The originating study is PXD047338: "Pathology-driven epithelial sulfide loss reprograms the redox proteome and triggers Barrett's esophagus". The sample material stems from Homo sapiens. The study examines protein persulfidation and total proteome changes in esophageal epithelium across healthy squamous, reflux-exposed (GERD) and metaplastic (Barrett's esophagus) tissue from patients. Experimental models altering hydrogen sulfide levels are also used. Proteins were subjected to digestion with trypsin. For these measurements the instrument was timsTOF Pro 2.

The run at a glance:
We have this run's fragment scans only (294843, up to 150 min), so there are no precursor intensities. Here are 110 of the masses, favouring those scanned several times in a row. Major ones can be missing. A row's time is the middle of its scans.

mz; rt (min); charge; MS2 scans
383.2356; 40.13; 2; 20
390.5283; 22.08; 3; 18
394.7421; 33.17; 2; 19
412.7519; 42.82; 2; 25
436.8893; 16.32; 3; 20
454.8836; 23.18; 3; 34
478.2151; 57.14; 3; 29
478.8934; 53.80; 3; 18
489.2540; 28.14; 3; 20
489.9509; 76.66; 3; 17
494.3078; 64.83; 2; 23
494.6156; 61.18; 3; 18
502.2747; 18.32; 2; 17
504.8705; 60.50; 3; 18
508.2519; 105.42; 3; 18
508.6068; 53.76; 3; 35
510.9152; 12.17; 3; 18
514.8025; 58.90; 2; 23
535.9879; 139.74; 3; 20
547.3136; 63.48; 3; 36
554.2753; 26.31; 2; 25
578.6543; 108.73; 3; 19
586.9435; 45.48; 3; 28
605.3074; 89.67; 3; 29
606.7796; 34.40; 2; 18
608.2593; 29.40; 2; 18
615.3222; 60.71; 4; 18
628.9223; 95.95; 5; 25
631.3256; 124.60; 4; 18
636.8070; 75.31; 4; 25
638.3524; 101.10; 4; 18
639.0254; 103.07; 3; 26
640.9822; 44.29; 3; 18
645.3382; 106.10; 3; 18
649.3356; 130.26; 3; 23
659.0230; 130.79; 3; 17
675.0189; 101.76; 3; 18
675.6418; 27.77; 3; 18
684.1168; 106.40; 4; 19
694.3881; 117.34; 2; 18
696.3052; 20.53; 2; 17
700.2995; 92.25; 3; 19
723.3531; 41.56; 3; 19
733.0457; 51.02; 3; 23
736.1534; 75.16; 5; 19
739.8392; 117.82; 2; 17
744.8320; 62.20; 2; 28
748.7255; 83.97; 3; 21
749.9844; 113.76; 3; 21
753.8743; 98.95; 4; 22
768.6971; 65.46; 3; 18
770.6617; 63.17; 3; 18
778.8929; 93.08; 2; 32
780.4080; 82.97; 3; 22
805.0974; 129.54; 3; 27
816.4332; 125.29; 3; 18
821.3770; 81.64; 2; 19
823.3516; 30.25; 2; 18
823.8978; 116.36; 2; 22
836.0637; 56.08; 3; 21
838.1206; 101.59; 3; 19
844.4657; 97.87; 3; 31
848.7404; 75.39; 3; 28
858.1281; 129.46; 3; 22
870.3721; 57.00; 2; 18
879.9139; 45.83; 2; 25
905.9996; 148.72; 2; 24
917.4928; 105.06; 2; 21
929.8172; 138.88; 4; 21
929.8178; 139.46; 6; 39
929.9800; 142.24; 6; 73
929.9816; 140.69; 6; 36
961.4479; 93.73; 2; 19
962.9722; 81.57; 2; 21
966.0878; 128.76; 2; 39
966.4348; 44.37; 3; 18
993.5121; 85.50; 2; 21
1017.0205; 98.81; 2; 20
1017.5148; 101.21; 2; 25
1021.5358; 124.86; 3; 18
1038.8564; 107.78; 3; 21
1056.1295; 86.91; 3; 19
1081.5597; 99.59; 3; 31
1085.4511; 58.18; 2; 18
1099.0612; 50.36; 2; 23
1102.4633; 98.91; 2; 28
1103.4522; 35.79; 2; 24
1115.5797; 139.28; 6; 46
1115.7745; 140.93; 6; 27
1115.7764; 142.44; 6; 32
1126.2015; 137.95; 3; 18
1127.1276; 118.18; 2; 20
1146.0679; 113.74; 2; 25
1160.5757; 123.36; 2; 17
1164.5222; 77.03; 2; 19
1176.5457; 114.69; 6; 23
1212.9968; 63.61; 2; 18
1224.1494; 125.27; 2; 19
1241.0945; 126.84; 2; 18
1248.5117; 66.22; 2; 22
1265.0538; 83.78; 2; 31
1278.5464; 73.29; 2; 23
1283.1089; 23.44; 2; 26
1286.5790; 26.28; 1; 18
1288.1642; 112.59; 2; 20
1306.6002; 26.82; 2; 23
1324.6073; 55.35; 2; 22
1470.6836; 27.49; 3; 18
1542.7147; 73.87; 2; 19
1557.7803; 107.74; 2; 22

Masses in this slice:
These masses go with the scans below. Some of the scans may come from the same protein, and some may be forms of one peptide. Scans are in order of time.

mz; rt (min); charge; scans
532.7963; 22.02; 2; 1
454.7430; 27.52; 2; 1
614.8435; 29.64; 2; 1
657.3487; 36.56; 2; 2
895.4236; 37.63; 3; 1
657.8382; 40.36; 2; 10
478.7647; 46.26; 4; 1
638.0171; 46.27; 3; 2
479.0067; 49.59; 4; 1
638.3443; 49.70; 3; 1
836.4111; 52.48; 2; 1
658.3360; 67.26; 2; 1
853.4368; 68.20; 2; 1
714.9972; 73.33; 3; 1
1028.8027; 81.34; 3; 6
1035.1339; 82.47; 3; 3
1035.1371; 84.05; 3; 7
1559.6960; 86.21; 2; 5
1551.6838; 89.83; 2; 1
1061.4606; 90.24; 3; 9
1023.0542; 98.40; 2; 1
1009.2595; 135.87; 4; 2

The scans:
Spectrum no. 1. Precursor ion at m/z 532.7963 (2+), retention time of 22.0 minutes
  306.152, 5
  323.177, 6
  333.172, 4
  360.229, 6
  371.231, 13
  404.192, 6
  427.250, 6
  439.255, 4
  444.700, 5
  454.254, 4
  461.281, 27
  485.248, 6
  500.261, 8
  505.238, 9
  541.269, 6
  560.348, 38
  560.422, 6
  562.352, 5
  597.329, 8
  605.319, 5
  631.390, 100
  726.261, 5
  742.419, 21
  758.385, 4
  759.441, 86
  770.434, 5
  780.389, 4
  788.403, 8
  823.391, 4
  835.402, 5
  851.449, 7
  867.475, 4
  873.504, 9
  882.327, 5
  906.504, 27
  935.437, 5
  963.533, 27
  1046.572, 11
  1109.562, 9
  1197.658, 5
Fragment assignments: y3 +GKR = 360.229, y4 +T = 461.281, y5 +V = 560.348, y6 +A = 631.390, y7 +Q = 759.441, y8 +F = 906.504, y9 +G = 963.533, b5 = 505.238, y7-NH3 = 742.419, int(GFQA) = 404.192
Suggested sequence: TGFQAVTGKR (firm, 99%)

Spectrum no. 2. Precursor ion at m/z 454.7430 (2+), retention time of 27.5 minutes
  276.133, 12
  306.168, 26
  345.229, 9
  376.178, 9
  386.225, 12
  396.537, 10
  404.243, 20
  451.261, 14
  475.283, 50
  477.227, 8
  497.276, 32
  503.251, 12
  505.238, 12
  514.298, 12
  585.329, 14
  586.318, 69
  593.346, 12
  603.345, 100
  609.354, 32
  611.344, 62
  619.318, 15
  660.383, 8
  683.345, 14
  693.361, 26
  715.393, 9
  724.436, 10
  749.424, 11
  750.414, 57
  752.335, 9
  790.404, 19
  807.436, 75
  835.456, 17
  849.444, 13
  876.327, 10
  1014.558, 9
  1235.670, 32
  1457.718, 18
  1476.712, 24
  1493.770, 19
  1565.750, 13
Compared with scan 1, the neutral mass is about 156.11 Da lighter. The peaks in common include scan 1's b5. Moved by the same mass: scan 1's y5 to 404.243 (y4 here), y6 to 475.283 (y5 here), y7 to 603.345 (y6 here), y8 to 750.414 (y7 here), y9 to 807.436 (y8 here).
Fragment assignments: y4 = 404.243, y5 +A = 475.283, y6 +Q = 603.345, y7 +F = 750.414, y8 +G = 807.436, b5 = 505.238, y6-H2O = 585.329, y6-NH3 = 586.318, y8-NH3 = 790.404, int(FQ) = 276.133
Suggested sequence: TGFQAVTGK (firm, 99%)

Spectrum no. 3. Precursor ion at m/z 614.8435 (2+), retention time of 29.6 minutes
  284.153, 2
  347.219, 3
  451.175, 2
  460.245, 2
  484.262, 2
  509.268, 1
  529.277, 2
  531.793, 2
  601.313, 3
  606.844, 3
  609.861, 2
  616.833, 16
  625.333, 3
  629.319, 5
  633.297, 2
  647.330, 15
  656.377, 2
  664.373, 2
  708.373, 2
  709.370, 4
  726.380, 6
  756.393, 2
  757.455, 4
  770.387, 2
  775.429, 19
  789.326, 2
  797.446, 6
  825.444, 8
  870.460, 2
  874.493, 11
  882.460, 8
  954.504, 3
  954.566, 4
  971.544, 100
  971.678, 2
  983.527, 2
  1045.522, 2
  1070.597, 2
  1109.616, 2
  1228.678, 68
Fragment assignments: y6 = 647.330, y7 +K = 775.429, y8 +V = 874.493, y9 +P = 971.544, b9 = 882.460, y6-H2O = 629.319, y11-H2O = 1109.616, precursor = 1228.678
Suggested sequence: TGVPVKGQDTVK (firm, 99%)

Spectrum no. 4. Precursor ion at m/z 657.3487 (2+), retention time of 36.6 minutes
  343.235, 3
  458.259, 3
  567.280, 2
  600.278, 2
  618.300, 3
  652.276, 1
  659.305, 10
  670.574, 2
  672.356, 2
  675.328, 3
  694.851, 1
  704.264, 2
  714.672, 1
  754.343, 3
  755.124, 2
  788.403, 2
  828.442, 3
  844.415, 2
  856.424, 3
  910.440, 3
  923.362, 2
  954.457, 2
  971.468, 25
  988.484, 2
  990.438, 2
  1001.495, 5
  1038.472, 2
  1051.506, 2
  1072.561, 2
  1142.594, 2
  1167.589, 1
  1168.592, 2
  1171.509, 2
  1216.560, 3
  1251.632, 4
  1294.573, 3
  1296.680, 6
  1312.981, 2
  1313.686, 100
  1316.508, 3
Fragment assignments: y3 +PVK = 343.235, y4 +D = 458.259, y9 = 1001.495, b9 = 971.468, b11 +PV = 1167.589, b9-NH3 = 954.457, b10-NH3 = 1051.506, precursor = 1313.686, b11 M+1 = 1168.592
Suggested sequence: GRVPFNGQDPVK (good, 90%)

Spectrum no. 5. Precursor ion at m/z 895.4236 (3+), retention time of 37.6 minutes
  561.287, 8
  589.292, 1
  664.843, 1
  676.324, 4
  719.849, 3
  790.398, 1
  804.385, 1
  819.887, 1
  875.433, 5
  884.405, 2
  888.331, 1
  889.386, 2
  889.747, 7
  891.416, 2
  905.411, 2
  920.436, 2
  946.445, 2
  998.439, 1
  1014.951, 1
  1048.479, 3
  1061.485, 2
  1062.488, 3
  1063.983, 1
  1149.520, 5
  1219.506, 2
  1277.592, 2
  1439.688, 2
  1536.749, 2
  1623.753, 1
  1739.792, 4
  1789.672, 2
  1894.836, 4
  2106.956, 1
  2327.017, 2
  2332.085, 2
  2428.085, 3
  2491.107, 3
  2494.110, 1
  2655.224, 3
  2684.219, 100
Fragment assignments: y5 = 561.287, y7 +TQ = 790.398, y9 +EE = 1048.479, y10 +T = 1149.520, y11 +Q = 1277.592, b16 = 1894.836, b17²⁺ +T = 998.439, b18²⁺ +Q = 1062.488, b18-NH3 = 2106.956, precursor-NH3³⁺ = 889.747, precursor = 2684.219
Suggested sequence: KKPFM[+15.9949]LDEEGDTQTEETQPSETK (good, 90%)

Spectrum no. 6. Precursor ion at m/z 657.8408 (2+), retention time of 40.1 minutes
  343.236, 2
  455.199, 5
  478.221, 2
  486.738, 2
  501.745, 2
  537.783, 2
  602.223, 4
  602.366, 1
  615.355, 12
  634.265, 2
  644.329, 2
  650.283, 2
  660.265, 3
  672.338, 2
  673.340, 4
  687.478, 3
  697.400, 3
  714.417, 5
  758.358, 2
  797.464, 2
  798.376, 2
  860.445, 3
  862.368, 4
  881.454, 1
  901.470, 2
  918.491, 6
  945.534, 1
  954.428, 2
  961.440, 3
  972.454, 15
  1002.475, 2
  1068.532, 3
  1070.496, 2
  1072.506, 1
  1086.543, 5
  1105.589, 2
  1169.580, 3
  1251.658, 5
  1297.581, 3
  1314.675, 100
Fragment assignments: y3 +PVK = 343.236, y7 = 758.358, y9 +PF = 1002.475, y9²⁺ = 501.745, b6 = 672.338, b9 +GQD = 972.454, b9²⁺ = 486.738, b9-H2O = 954.428, b9-NH3²⁺ = 478.221, precursor = 1314.675
Suggested sequence: GRVPFN[+0.9840]GQDPVK (speculative, 35%)

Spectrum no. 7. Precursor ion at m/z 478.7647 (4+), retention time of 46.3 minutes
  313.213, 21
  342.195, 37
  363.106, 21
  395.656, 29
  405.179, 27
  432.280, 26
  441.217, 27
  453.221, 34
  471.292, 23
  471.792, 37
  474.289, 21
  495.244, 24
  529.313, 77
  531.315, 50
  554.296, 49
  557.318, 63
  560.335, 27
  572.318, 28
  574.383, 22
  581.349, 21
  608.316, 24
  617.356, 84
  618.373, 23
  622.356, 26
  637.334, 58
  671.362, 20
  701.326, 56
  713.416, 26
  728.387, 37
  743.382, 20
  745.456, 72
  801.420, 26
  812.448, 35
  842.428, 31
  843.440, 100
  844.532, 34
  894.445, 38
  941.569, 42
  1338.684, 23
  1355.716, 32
Fragment assignments: y4 = 432.280, y5 +Q = 560.335, y6 +G = 617.356, y7 +K = 745.456, y8 +V = 844.532, y9 +P = 941.569, y9²⁺ = 471.292, y13 = 1355.716, b5 = 557.318, b6 +N = 671.362, b7 +G = 728.387, y13-NH3 = 1338.684, y14-NH3²⁺ = 743.382
Suggested sequence: GRVPFNGQDPVKGQVSVK (firm, 99%)

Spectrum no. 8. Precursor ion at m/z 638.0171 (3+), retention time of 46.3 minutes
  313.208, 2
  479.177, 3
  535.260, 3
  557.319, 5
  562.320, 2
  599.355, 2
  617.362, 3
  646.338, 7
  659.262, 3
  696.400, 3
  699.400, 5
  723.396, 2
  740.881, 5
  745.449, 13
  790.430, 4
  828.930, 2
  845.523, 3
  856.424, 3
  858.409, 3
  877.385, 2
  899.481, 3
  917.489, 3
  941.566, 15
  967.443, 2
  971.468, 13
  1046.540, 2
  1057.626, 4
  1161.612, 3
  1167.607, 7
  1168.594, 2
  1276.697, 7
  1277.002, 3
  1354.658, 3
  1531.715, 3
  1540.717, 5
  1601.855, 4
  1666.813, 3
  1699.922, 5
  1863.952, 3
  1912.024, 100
The same neutral mass as scan 7, at another charge and at about the same time. The peaks in common include that scan's b5, y6, y7 and y9.
Fragment assignments: y6 = 617.362, y7 +K = 745.449, y9 +PV = 941.566, b5 = 557.319, b9 = 971.468, b11 +PV = 1167.607, b14²⁺ +KGQ = 740.881, b15²⁺ +V = 790.430, y6-H2O = 599.355
Suggested sequence: GRVPFNGQDPVKGQVSVK (good, 90%)

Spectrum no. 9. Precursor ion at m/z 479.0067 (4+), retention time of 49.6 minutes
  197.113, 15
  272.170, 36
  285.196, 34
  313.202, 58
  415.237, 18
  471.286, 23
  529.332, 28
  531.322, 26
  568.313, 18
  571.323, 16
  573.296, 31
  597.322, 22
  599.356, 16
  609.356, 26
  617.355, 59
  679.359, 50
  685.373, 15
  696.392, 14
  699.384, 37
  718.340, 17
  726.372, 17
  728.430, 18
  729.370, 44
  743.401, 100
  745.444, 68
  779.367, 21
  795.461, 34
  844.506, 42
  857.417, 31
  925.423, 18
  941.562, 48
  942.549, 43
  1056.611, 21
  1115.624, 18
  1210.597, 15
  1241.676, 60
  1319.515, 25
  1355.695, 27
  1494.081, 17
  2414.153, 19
Against scan 7, this peptide measures about 0.97 Da heavier. The peaks in common include that scan's y6, y7, y9 and y9²⁺. Shifted by that mass: scan 7's b7 to 729.370.
Fragment assignments: y6 = 617.355, y7 +K = 745.444, y8 +V = 844.506, y9 +P = 941.562, y9²⁺ = 471.286, y10 +D = 1056.611, y12 +GQ = 1241.676, b3 +GRV = 313.202, b7 = 729.370, b8 +Q = 857.417, y6-H2O = 599.356, y7-NH3 = 728.430, y14-H2O²⁺ = 743.401, b4-NH3²⁺ = 197.113, a3 = 285.196
Suggested sequence: GRVPFN[+0.9840]GQDPVKGQVSVK (good, 85%)

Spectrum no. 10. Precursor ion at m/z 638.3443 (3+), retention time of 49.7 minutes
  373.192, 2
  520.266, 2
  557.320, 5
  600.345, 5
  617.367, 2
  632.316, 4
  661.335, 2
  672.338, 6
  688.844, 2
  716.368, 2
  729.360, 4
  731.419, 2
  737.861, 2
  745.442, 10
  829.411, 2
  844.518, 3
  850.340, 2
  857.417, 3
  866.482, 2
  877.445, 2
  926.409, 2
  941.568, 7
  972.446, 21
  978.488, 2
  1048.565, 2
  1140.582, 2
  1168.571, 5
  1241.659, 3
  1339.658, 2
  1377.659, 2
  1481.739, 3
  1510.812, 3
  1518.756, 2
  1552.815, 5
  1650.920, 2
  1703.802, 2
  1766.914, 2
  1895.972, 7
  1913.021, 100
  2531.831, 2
The same neutral mass as scan 9, in a different charge state and at about the same time. Recurring here: that scan's b7, b8, y6, y7, y8, y9 and y12.
Fragment assignments: y6 = 617.367, y7 +K = 745.442, y8 +V = 844.518, y9 +P = 941.568, y12 +GQD = 1241.659, b5 = 557.320, b6 +N[+0.9840] = 672.338, b7 +G = 729.360, b8 +Q = 857.417, b9 +D = 972.446, b11 +PV = 1168.571, b14 +KGQ = 1481.739, b17 +VSV = 1766.914, y6-NH3 = 600.345, y13-NH3 = 1339.658, precursor = 1913.021
Suggested sequence: GRVPFN[+0.9840]GQDPVKGQVSVK (firm, 98%)

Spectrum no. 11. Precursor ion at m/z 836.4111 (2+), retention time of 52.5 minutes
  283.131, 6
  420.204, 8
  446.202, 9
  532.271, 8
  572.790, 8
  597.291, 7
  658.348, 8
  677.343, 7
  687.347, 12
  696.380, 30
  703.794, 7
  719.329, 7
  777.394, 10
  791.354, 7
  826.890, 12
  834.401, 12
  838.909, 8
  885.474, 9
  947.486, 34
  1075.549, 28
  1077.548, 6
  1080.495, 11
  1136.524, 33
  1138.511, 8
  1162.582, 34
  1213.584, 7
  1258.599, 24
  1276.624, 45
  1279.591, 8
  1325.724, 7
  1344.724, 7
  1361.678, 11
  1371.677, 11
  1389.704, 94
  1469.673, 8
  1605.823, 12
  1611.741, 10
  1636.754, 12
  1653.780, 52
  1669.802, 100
Fragment assignments: y2 +YT = 283.131, y5 +SNI = 597.291, b7 = 834.401, b8 +I = 947.486, b9 +Q = 1075.549, b10 +S = 1162.582, b11 +N = 1276.624, b12 +I = 1389.704, b6-H2O = 687.347, b10-H2O²⁺ = 572.790, b11-H2O = 1258.599, b12-H2O = 1371.677
Suggested sequence: KLM[+15.9949]TTNEIQSNIYT (good, 90%)

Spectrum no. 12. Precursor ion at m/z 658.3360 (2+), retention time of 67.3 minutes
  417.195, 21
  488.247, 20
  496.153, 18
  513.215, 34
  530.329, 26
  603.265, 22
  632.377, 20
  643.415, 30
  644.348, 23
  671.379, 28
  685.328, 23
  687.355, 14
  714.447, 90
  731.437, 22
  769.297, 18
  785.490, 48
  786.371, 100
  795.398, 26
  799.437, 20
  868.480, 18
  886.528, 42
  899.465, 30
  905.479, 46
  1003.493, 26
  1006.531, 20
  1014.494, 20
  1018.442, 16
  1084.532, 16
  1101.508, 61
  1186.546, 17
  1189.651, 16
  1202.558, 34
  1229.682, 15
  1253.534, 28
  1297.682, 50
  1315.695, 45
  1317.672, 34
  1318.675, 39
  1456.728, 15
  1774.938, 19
Fragment assignments: none
Suggested sequence: unassigned

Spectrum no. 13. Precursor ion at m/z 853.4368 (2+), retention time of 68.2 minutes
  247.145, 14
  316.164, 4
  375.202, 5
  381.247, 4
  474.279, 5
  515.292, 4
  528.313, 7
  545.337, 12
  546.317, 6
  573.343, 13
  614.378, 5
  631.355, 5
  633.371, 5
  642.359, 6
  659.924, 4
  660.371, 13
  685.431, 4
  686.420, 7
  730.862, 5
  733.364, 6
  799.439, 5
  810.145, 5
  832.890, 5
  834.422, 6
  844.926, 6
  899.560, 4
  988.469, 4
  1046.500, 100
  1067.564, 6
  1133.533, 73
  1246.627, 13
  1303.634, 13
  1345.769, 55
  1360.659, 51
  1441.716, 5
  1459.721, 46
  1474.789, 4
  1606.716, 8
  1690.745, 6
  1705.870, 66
Fragment assignments: y6 = 733.364, y7 +T = 834.422, y9 +PD = 1046.500, y10 +S = 1133.533, y11 +L = 1246.627, y12 +G = 1303.634, y13 +G = 1360.659, y14 +V = 1459.721, b2 +VF = 247.145, b6 = 573.343, b7 +S = 660.371, y14-H2O = 1441.716, b7-H2O = 642.359, precursor-NH3²⁺ = 844.926, precursor = 1705.870
Suggested sequence: VFVGGLSPDTSEEQIK (firm, 99%)

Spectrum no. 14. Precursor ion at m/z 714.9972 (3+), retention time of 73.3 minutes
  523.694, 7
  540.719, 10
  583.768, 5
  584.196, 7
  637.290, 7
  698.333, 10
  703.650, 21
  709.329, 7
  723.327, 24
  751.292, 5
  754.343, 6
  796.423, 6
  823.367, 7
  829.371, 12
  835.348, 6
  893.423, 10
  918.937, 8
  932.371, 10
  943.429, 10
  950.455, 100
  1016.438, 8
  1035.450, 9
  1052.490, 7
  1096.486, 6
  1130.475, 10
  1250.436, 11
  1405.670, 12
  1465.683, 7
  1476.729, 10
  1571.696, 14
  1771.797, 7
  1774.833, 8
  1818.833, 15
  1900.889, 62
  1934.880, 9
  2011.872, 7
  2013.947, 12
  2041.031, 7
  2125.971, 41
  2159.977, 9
Fragment assignments: y6 = 723.327, y8 +GL = 893.423, y9 +G = 950.455, y17 = 1900.889, b9²⁺ = 540.719, b14²⁺ = 754.343, y18-NH3 = 2011.872, b5-NH3 = 584.196, b9-CH4SO = 1016.438, precursor-NH3³⁺ = 709.329
Suggested sequence: NQQDDGKM[+15.9949]FIGGLSWDTSK (good, 90%)

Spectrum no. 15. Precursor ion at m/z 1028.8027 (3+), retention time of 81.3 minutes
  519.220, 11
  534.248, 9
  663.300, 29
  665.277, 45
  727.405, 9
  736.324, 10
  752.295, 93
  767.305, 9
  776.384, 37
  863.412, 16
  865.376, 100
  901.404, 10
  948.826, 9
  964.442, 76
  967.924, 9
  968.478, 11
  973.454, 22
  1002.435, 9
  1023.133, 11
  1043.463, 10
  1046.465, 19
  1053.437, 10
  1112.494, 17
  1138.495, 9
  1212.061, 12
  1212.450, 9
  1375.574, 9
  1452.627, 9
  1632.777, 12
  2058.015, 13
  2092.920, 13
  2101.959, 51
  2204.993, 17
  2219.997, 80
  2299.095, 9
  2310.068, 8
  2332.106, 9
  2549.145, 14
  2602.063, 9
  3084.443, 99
Fragment assignments: none
Suggested sequence: unidentified

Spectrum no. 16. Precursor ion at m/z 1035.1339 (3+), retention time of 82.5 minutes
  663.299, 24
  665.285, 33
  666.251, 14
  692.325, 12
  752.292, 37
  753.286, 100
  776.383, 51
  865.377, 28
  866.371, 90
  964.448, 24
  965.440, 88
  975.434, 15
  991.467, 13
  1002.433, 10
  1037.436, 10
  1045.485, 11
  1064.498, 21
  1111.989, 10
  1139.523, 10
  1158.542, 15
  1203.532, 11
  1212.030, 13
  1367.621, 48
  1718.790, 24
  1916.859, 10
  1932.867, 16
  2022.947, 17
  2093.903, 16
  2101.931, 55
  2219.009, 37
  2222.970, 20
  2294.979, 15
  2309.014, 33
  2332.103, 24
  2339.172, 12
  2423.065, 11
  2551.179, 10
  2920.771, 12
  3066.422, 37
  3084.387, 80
Fragment assignments: y5 = 666.251, y6 +S = 753.286, y7 +L = 866.371, y8 +V = 965.440, y9 +V = 1064.498, y12 +DTS = 1367.621
Suggested sequence: TLYEMELSQMQSHASDTSVVLSM[+15.9949]DNN[+0.9840]R (speculative, 30%); alternatively TLYEMELSQMQSHASDTSVVLSM[+15.9949]DN[+0.9840]NR (speculative, 30%)
The fragments leave the site open.

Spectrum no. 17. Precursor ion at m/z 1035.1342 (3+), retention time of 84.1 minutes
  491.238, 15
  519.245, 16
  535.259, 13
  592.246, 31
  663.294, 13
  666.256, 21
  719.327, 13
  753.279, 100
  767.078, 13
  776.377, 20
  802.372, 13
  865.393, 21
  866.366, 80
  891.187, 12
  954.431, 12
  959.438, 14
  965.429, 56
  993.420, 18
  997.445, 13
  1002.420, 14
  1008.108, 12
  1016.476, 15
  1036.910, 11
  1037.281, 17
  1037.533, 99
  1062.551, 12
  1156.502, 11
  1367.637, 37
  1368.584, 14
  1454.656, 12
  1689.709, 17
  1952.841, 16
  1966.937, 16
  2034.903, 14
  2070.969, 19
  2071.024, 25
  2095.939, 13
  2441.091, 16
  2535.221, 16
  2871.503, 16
Fragment assignments: y5 = 666.256, y6 +S = 753.279, y7 +L = 866.366, y8 +V = 965.429, y12 = 1367.637, y13 +S = 1454.656, b17 = 1952.841, y7-CH4SO = 802.372
Suggested sequence: TLYEMELSQMQSHASDTSVVLSM[+15.9949]DNN[+0.9840]R (tentative, 45%); alternatively TLYEMELSQMQSHASDTSVVLSM[+15.9949]DN[+0.9840]NR (tentative, 40%)
The fragments leave the site open.

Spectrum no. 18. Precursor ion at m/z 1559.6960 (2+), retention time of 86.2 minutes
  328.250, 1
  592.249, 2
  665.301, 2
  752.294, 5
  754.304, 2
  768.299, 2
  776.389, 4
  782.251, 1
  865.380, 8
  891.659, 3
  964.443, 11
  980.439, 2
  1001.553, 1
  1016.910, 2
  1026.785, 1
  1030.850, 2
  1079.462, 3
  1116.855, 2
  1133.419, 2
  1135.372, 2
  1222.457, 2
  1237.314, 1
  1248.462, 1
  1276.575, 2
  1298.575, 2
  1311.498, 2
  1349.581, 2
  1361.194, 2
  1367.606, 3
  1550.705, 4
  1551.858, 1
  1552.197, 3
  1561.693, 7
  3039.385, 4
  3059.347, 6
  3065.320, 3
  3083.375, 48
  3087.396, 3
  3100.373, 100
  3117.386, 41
Fragment assignments: y6 = 752.294, y7 +L = 865.380, y8 +V = 964.443, y12-NH3 = 1349.581, precursor-H2O²⁺ = 1550.705
Suggested sequence: TLYEM[+15.9949]ELSQMQSHASDTSVVLSM[+15.9949]DNNR (speculative, 35%); alternatively TLYEMELSQM[+15.9949]QSHASDTSVVLSM[+15.9949]DNNR (speculative, 20%)
The fragments leave the site open.

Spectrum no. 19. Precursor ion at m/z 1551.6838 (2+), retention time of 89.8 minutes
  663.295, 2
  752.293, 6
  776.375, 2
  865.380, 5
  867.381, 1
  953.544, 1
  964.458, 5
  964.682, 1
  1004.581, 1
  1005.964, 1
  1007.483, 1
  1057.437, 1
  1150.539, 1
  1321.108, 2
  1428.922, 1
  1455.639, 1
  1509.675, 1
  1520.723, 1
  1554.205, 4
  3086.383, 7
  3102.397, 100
Fragment assignments: y6 = 752.293, y7 +L = 865.380, y8 +V = 964.458, y10 +SV = 1150.539, b26-H2O²⁺ = 1455.639, precursor = 3102.397
Suggested sequence: TLYEMELSQMQSHASDTSVVLSM[+15.9949]DNNR (tentative, 60%)

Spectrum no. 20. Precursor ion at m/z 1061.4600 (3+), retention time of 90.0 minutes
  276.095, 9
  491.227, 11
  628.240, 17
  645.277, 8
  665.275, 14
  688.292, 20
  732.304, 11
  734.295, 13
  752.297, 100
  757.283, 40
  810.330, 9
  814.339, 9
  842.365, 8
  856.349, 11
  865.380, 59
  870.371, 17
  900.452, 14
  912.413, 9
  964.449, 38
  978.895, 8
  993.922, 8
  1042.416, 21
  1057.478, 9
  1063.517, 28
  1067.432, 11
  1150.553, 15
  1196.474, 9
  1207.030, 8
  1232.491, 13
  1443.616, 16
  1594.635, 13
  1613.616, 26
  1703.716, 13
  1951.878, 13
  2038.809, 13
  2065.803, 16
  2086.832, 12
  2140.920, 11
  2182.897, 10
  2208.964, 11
Fragment assignments: y6 = 752.297, y7 +L = 865.380, y8 +V = 964.449, y9 +V = 1063.517, y10 +S = 1150.553, y8-CH4SO = 900.452, b21-H2O²⁺ = 1207.030
Suggested sequence: TLYEMELSQMQSHAS[+79.9663]DTSVVLSM[+15.9949]DNNR (tentative, 40%); alternatively TLYEMELSQMQS[+79.9663]HASDTSVVLSM[+15.9949]DNNR (speculative, 20%); alternatively T[+79.9663]LYEMELSQMQSHASDTSVVLSM[+15.9949]DNNR (speculative, 10%); alternatively TLYEMELS[+79.9663]QMQSHASDTSVVLSM[+15.9949]DNNR (speculative, 10%)
The fragments leave the site open.

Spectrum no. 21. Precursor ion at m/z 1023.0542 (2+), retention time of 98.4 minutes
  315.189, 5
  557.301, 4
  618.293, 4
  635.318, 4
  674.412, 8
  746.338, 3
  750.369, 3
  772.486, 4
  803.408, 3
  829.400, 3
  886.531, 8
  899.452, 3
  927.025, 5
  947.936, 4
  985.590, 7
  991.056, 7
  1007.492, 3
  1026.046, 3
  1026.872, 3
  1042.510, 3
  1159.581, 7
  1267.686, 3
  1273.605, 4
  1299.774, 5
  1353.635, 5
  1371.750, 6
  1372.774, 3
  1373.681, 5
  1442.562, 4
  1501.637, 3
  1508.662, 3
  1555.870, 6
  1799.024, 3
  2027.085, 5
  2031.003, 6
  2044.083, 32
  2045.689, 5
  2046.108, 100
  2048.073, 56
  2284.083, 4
Fragment assignments: y8 = 772.486, y9 +N = 886.531, y10 +V = 985.590, y14 = 1299.774, y16 +QQ = 1555.870, b5 = 618.293, b6 +Q = 746.338, b11 = 1159.581, b12 +N = 1273.605, b10-H2O = 1042.510, precursor-CH4SO²⁺ = 991.056
Suggested sequence: TM[+15.9949]IQQQGGSIVNVGSIVGLK (good, 90%)

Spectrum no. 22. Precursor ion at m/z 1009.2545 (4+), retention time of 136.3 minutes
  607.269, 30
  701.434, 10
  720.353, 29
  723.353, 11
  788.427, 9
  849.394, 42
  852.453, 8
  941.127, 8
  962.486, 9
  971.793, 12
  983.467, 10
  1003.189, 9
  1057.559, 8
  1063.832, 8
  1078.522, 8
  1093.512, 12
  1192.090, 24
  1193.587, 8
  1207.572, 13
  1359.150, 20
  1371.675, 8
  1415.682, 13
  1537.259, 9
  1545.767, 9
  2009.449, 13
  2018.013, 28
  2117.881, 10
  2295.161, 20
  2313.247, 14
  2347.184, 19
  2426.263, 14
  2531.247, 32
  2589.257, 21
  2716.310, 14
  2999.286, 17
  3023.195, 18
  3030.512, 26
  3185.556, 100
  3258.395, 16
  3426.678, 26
Fragment assignments: y5 = 607.269, y6 +L = 720.353, y7 +E = 849.394, y8 +I = 962.486, y23²⁺ = 1359.150, b7 = 701.434, b22²⁺ = 1192.090, b25 +FGE = 2716.310, b29 = 3185.556
Suggested sequence: KVFVGGLSPDTSEEQIKEYFGAFGEIENIELPM[+15.9949]DTK (tentative, 60%)

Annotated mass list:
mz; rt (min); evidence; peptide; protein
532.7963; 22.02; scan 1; TGFQAVTGKR; EIF2S2
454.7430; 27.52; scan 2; TGFQAVTGK; EIF2S2
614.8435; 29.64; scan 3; TGVPVKGQDTVK; PI3
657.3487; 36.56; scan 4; GRVPFNGQDPVK; PI3
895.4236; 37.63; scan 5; KKPFM[+15.9949]LDEEGDTQTEETQPSETK; EIF2S2
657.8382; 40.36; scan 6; GRVPFN[+0.9840]GQDPVK (only a guess); PI3, if the peptide is right
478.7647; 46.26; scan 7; GRVPFNGQDPVKGQVSVK; PI3
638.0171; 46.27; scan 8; GRVPFNGQDPVKGQVSVK; PI3
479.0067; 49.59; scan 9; GRVPFN[+0.9840]GQDPVKGQVSVK; PI3
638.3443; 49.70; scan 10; GRVPFN[+0.9840]GQDPVKGQVSVK; PI3
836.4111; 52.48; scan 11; KLM[+15.9949]TTNEIQSNIYT; PSMG1
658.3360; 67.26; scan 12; no label; -
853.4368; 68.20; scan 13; VFVGGLSPDTSEEQIK; HNRNPDL
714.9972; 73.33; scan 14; NQQDDGKM[+15.9949]FIGGLSWDTSK; HNRNPDL
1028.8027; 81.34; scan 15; no label; -
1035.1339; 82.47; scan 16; TLYEMELSQMQSHASDTSVVLSM[+15.9949]DNN[+0.9840]R (only a guess); KRT76 (or a close relative), a contaminant, if the peptide is right
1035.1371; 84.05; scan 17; TLYEMELSQMQSHASDTSVVLSM[+15.9949]DNN[+0.9840]R (site uncertain); KRT76 (or a close relative), a contaminant
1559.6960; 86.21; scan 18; TLYEM[+15.9949]ELSQMQSHASDTSVVLSM[+15.9949]DNNR (only a guess); KRT76 (or a close relative), a contaminant, if the peptide is right
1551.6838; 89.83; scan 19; TLYEMELSQMQSHASDTSVVLSM[+15.9949]DNNR (uncertain); KRT76 (or a close relative), a contaminant, if the peptide is right
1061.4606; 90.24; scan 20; TLYEMELSQMQSHAS[+79.9663]DTSVVLSM[+15.9949]DNNR (only a guess); KRT76 (or a close relative), a contaminant, if the peptide is right
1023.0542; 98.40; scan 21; TM[+15.9949]IQQQGGSIVNVGSIVGLK; CBR4
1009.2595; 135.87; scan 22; KVFVGGLSPDTSEEQIKEYFGAFGEIENIELPM[+15.9949]DTK (uncertain); HNRNPDL, if the peptide is right

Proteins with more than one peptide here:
- Scans 1, 2 and 5: 3 peptides of Eukaryotic translation initiation factor 2 subunit 2 (EIF2S2, P20042). These scans cover residues 20-42 and 316-325 of its 333 residues.
- Scans 3, 4, 7, 8, 9 and 10: 3 peptides of Elafin (PI3, P19957). These scans cover residues 25-54 of its 117 residues. Scan 6 may belong here too.
- Scans 13 and 14: 2 peptides of Heterogeneous nuclear ribonucleoprotein D-like (HNRNPDL, O14979). These scans cover residues 143-161 and 235-250 of its 420 residues. Scan 22 may belong here too.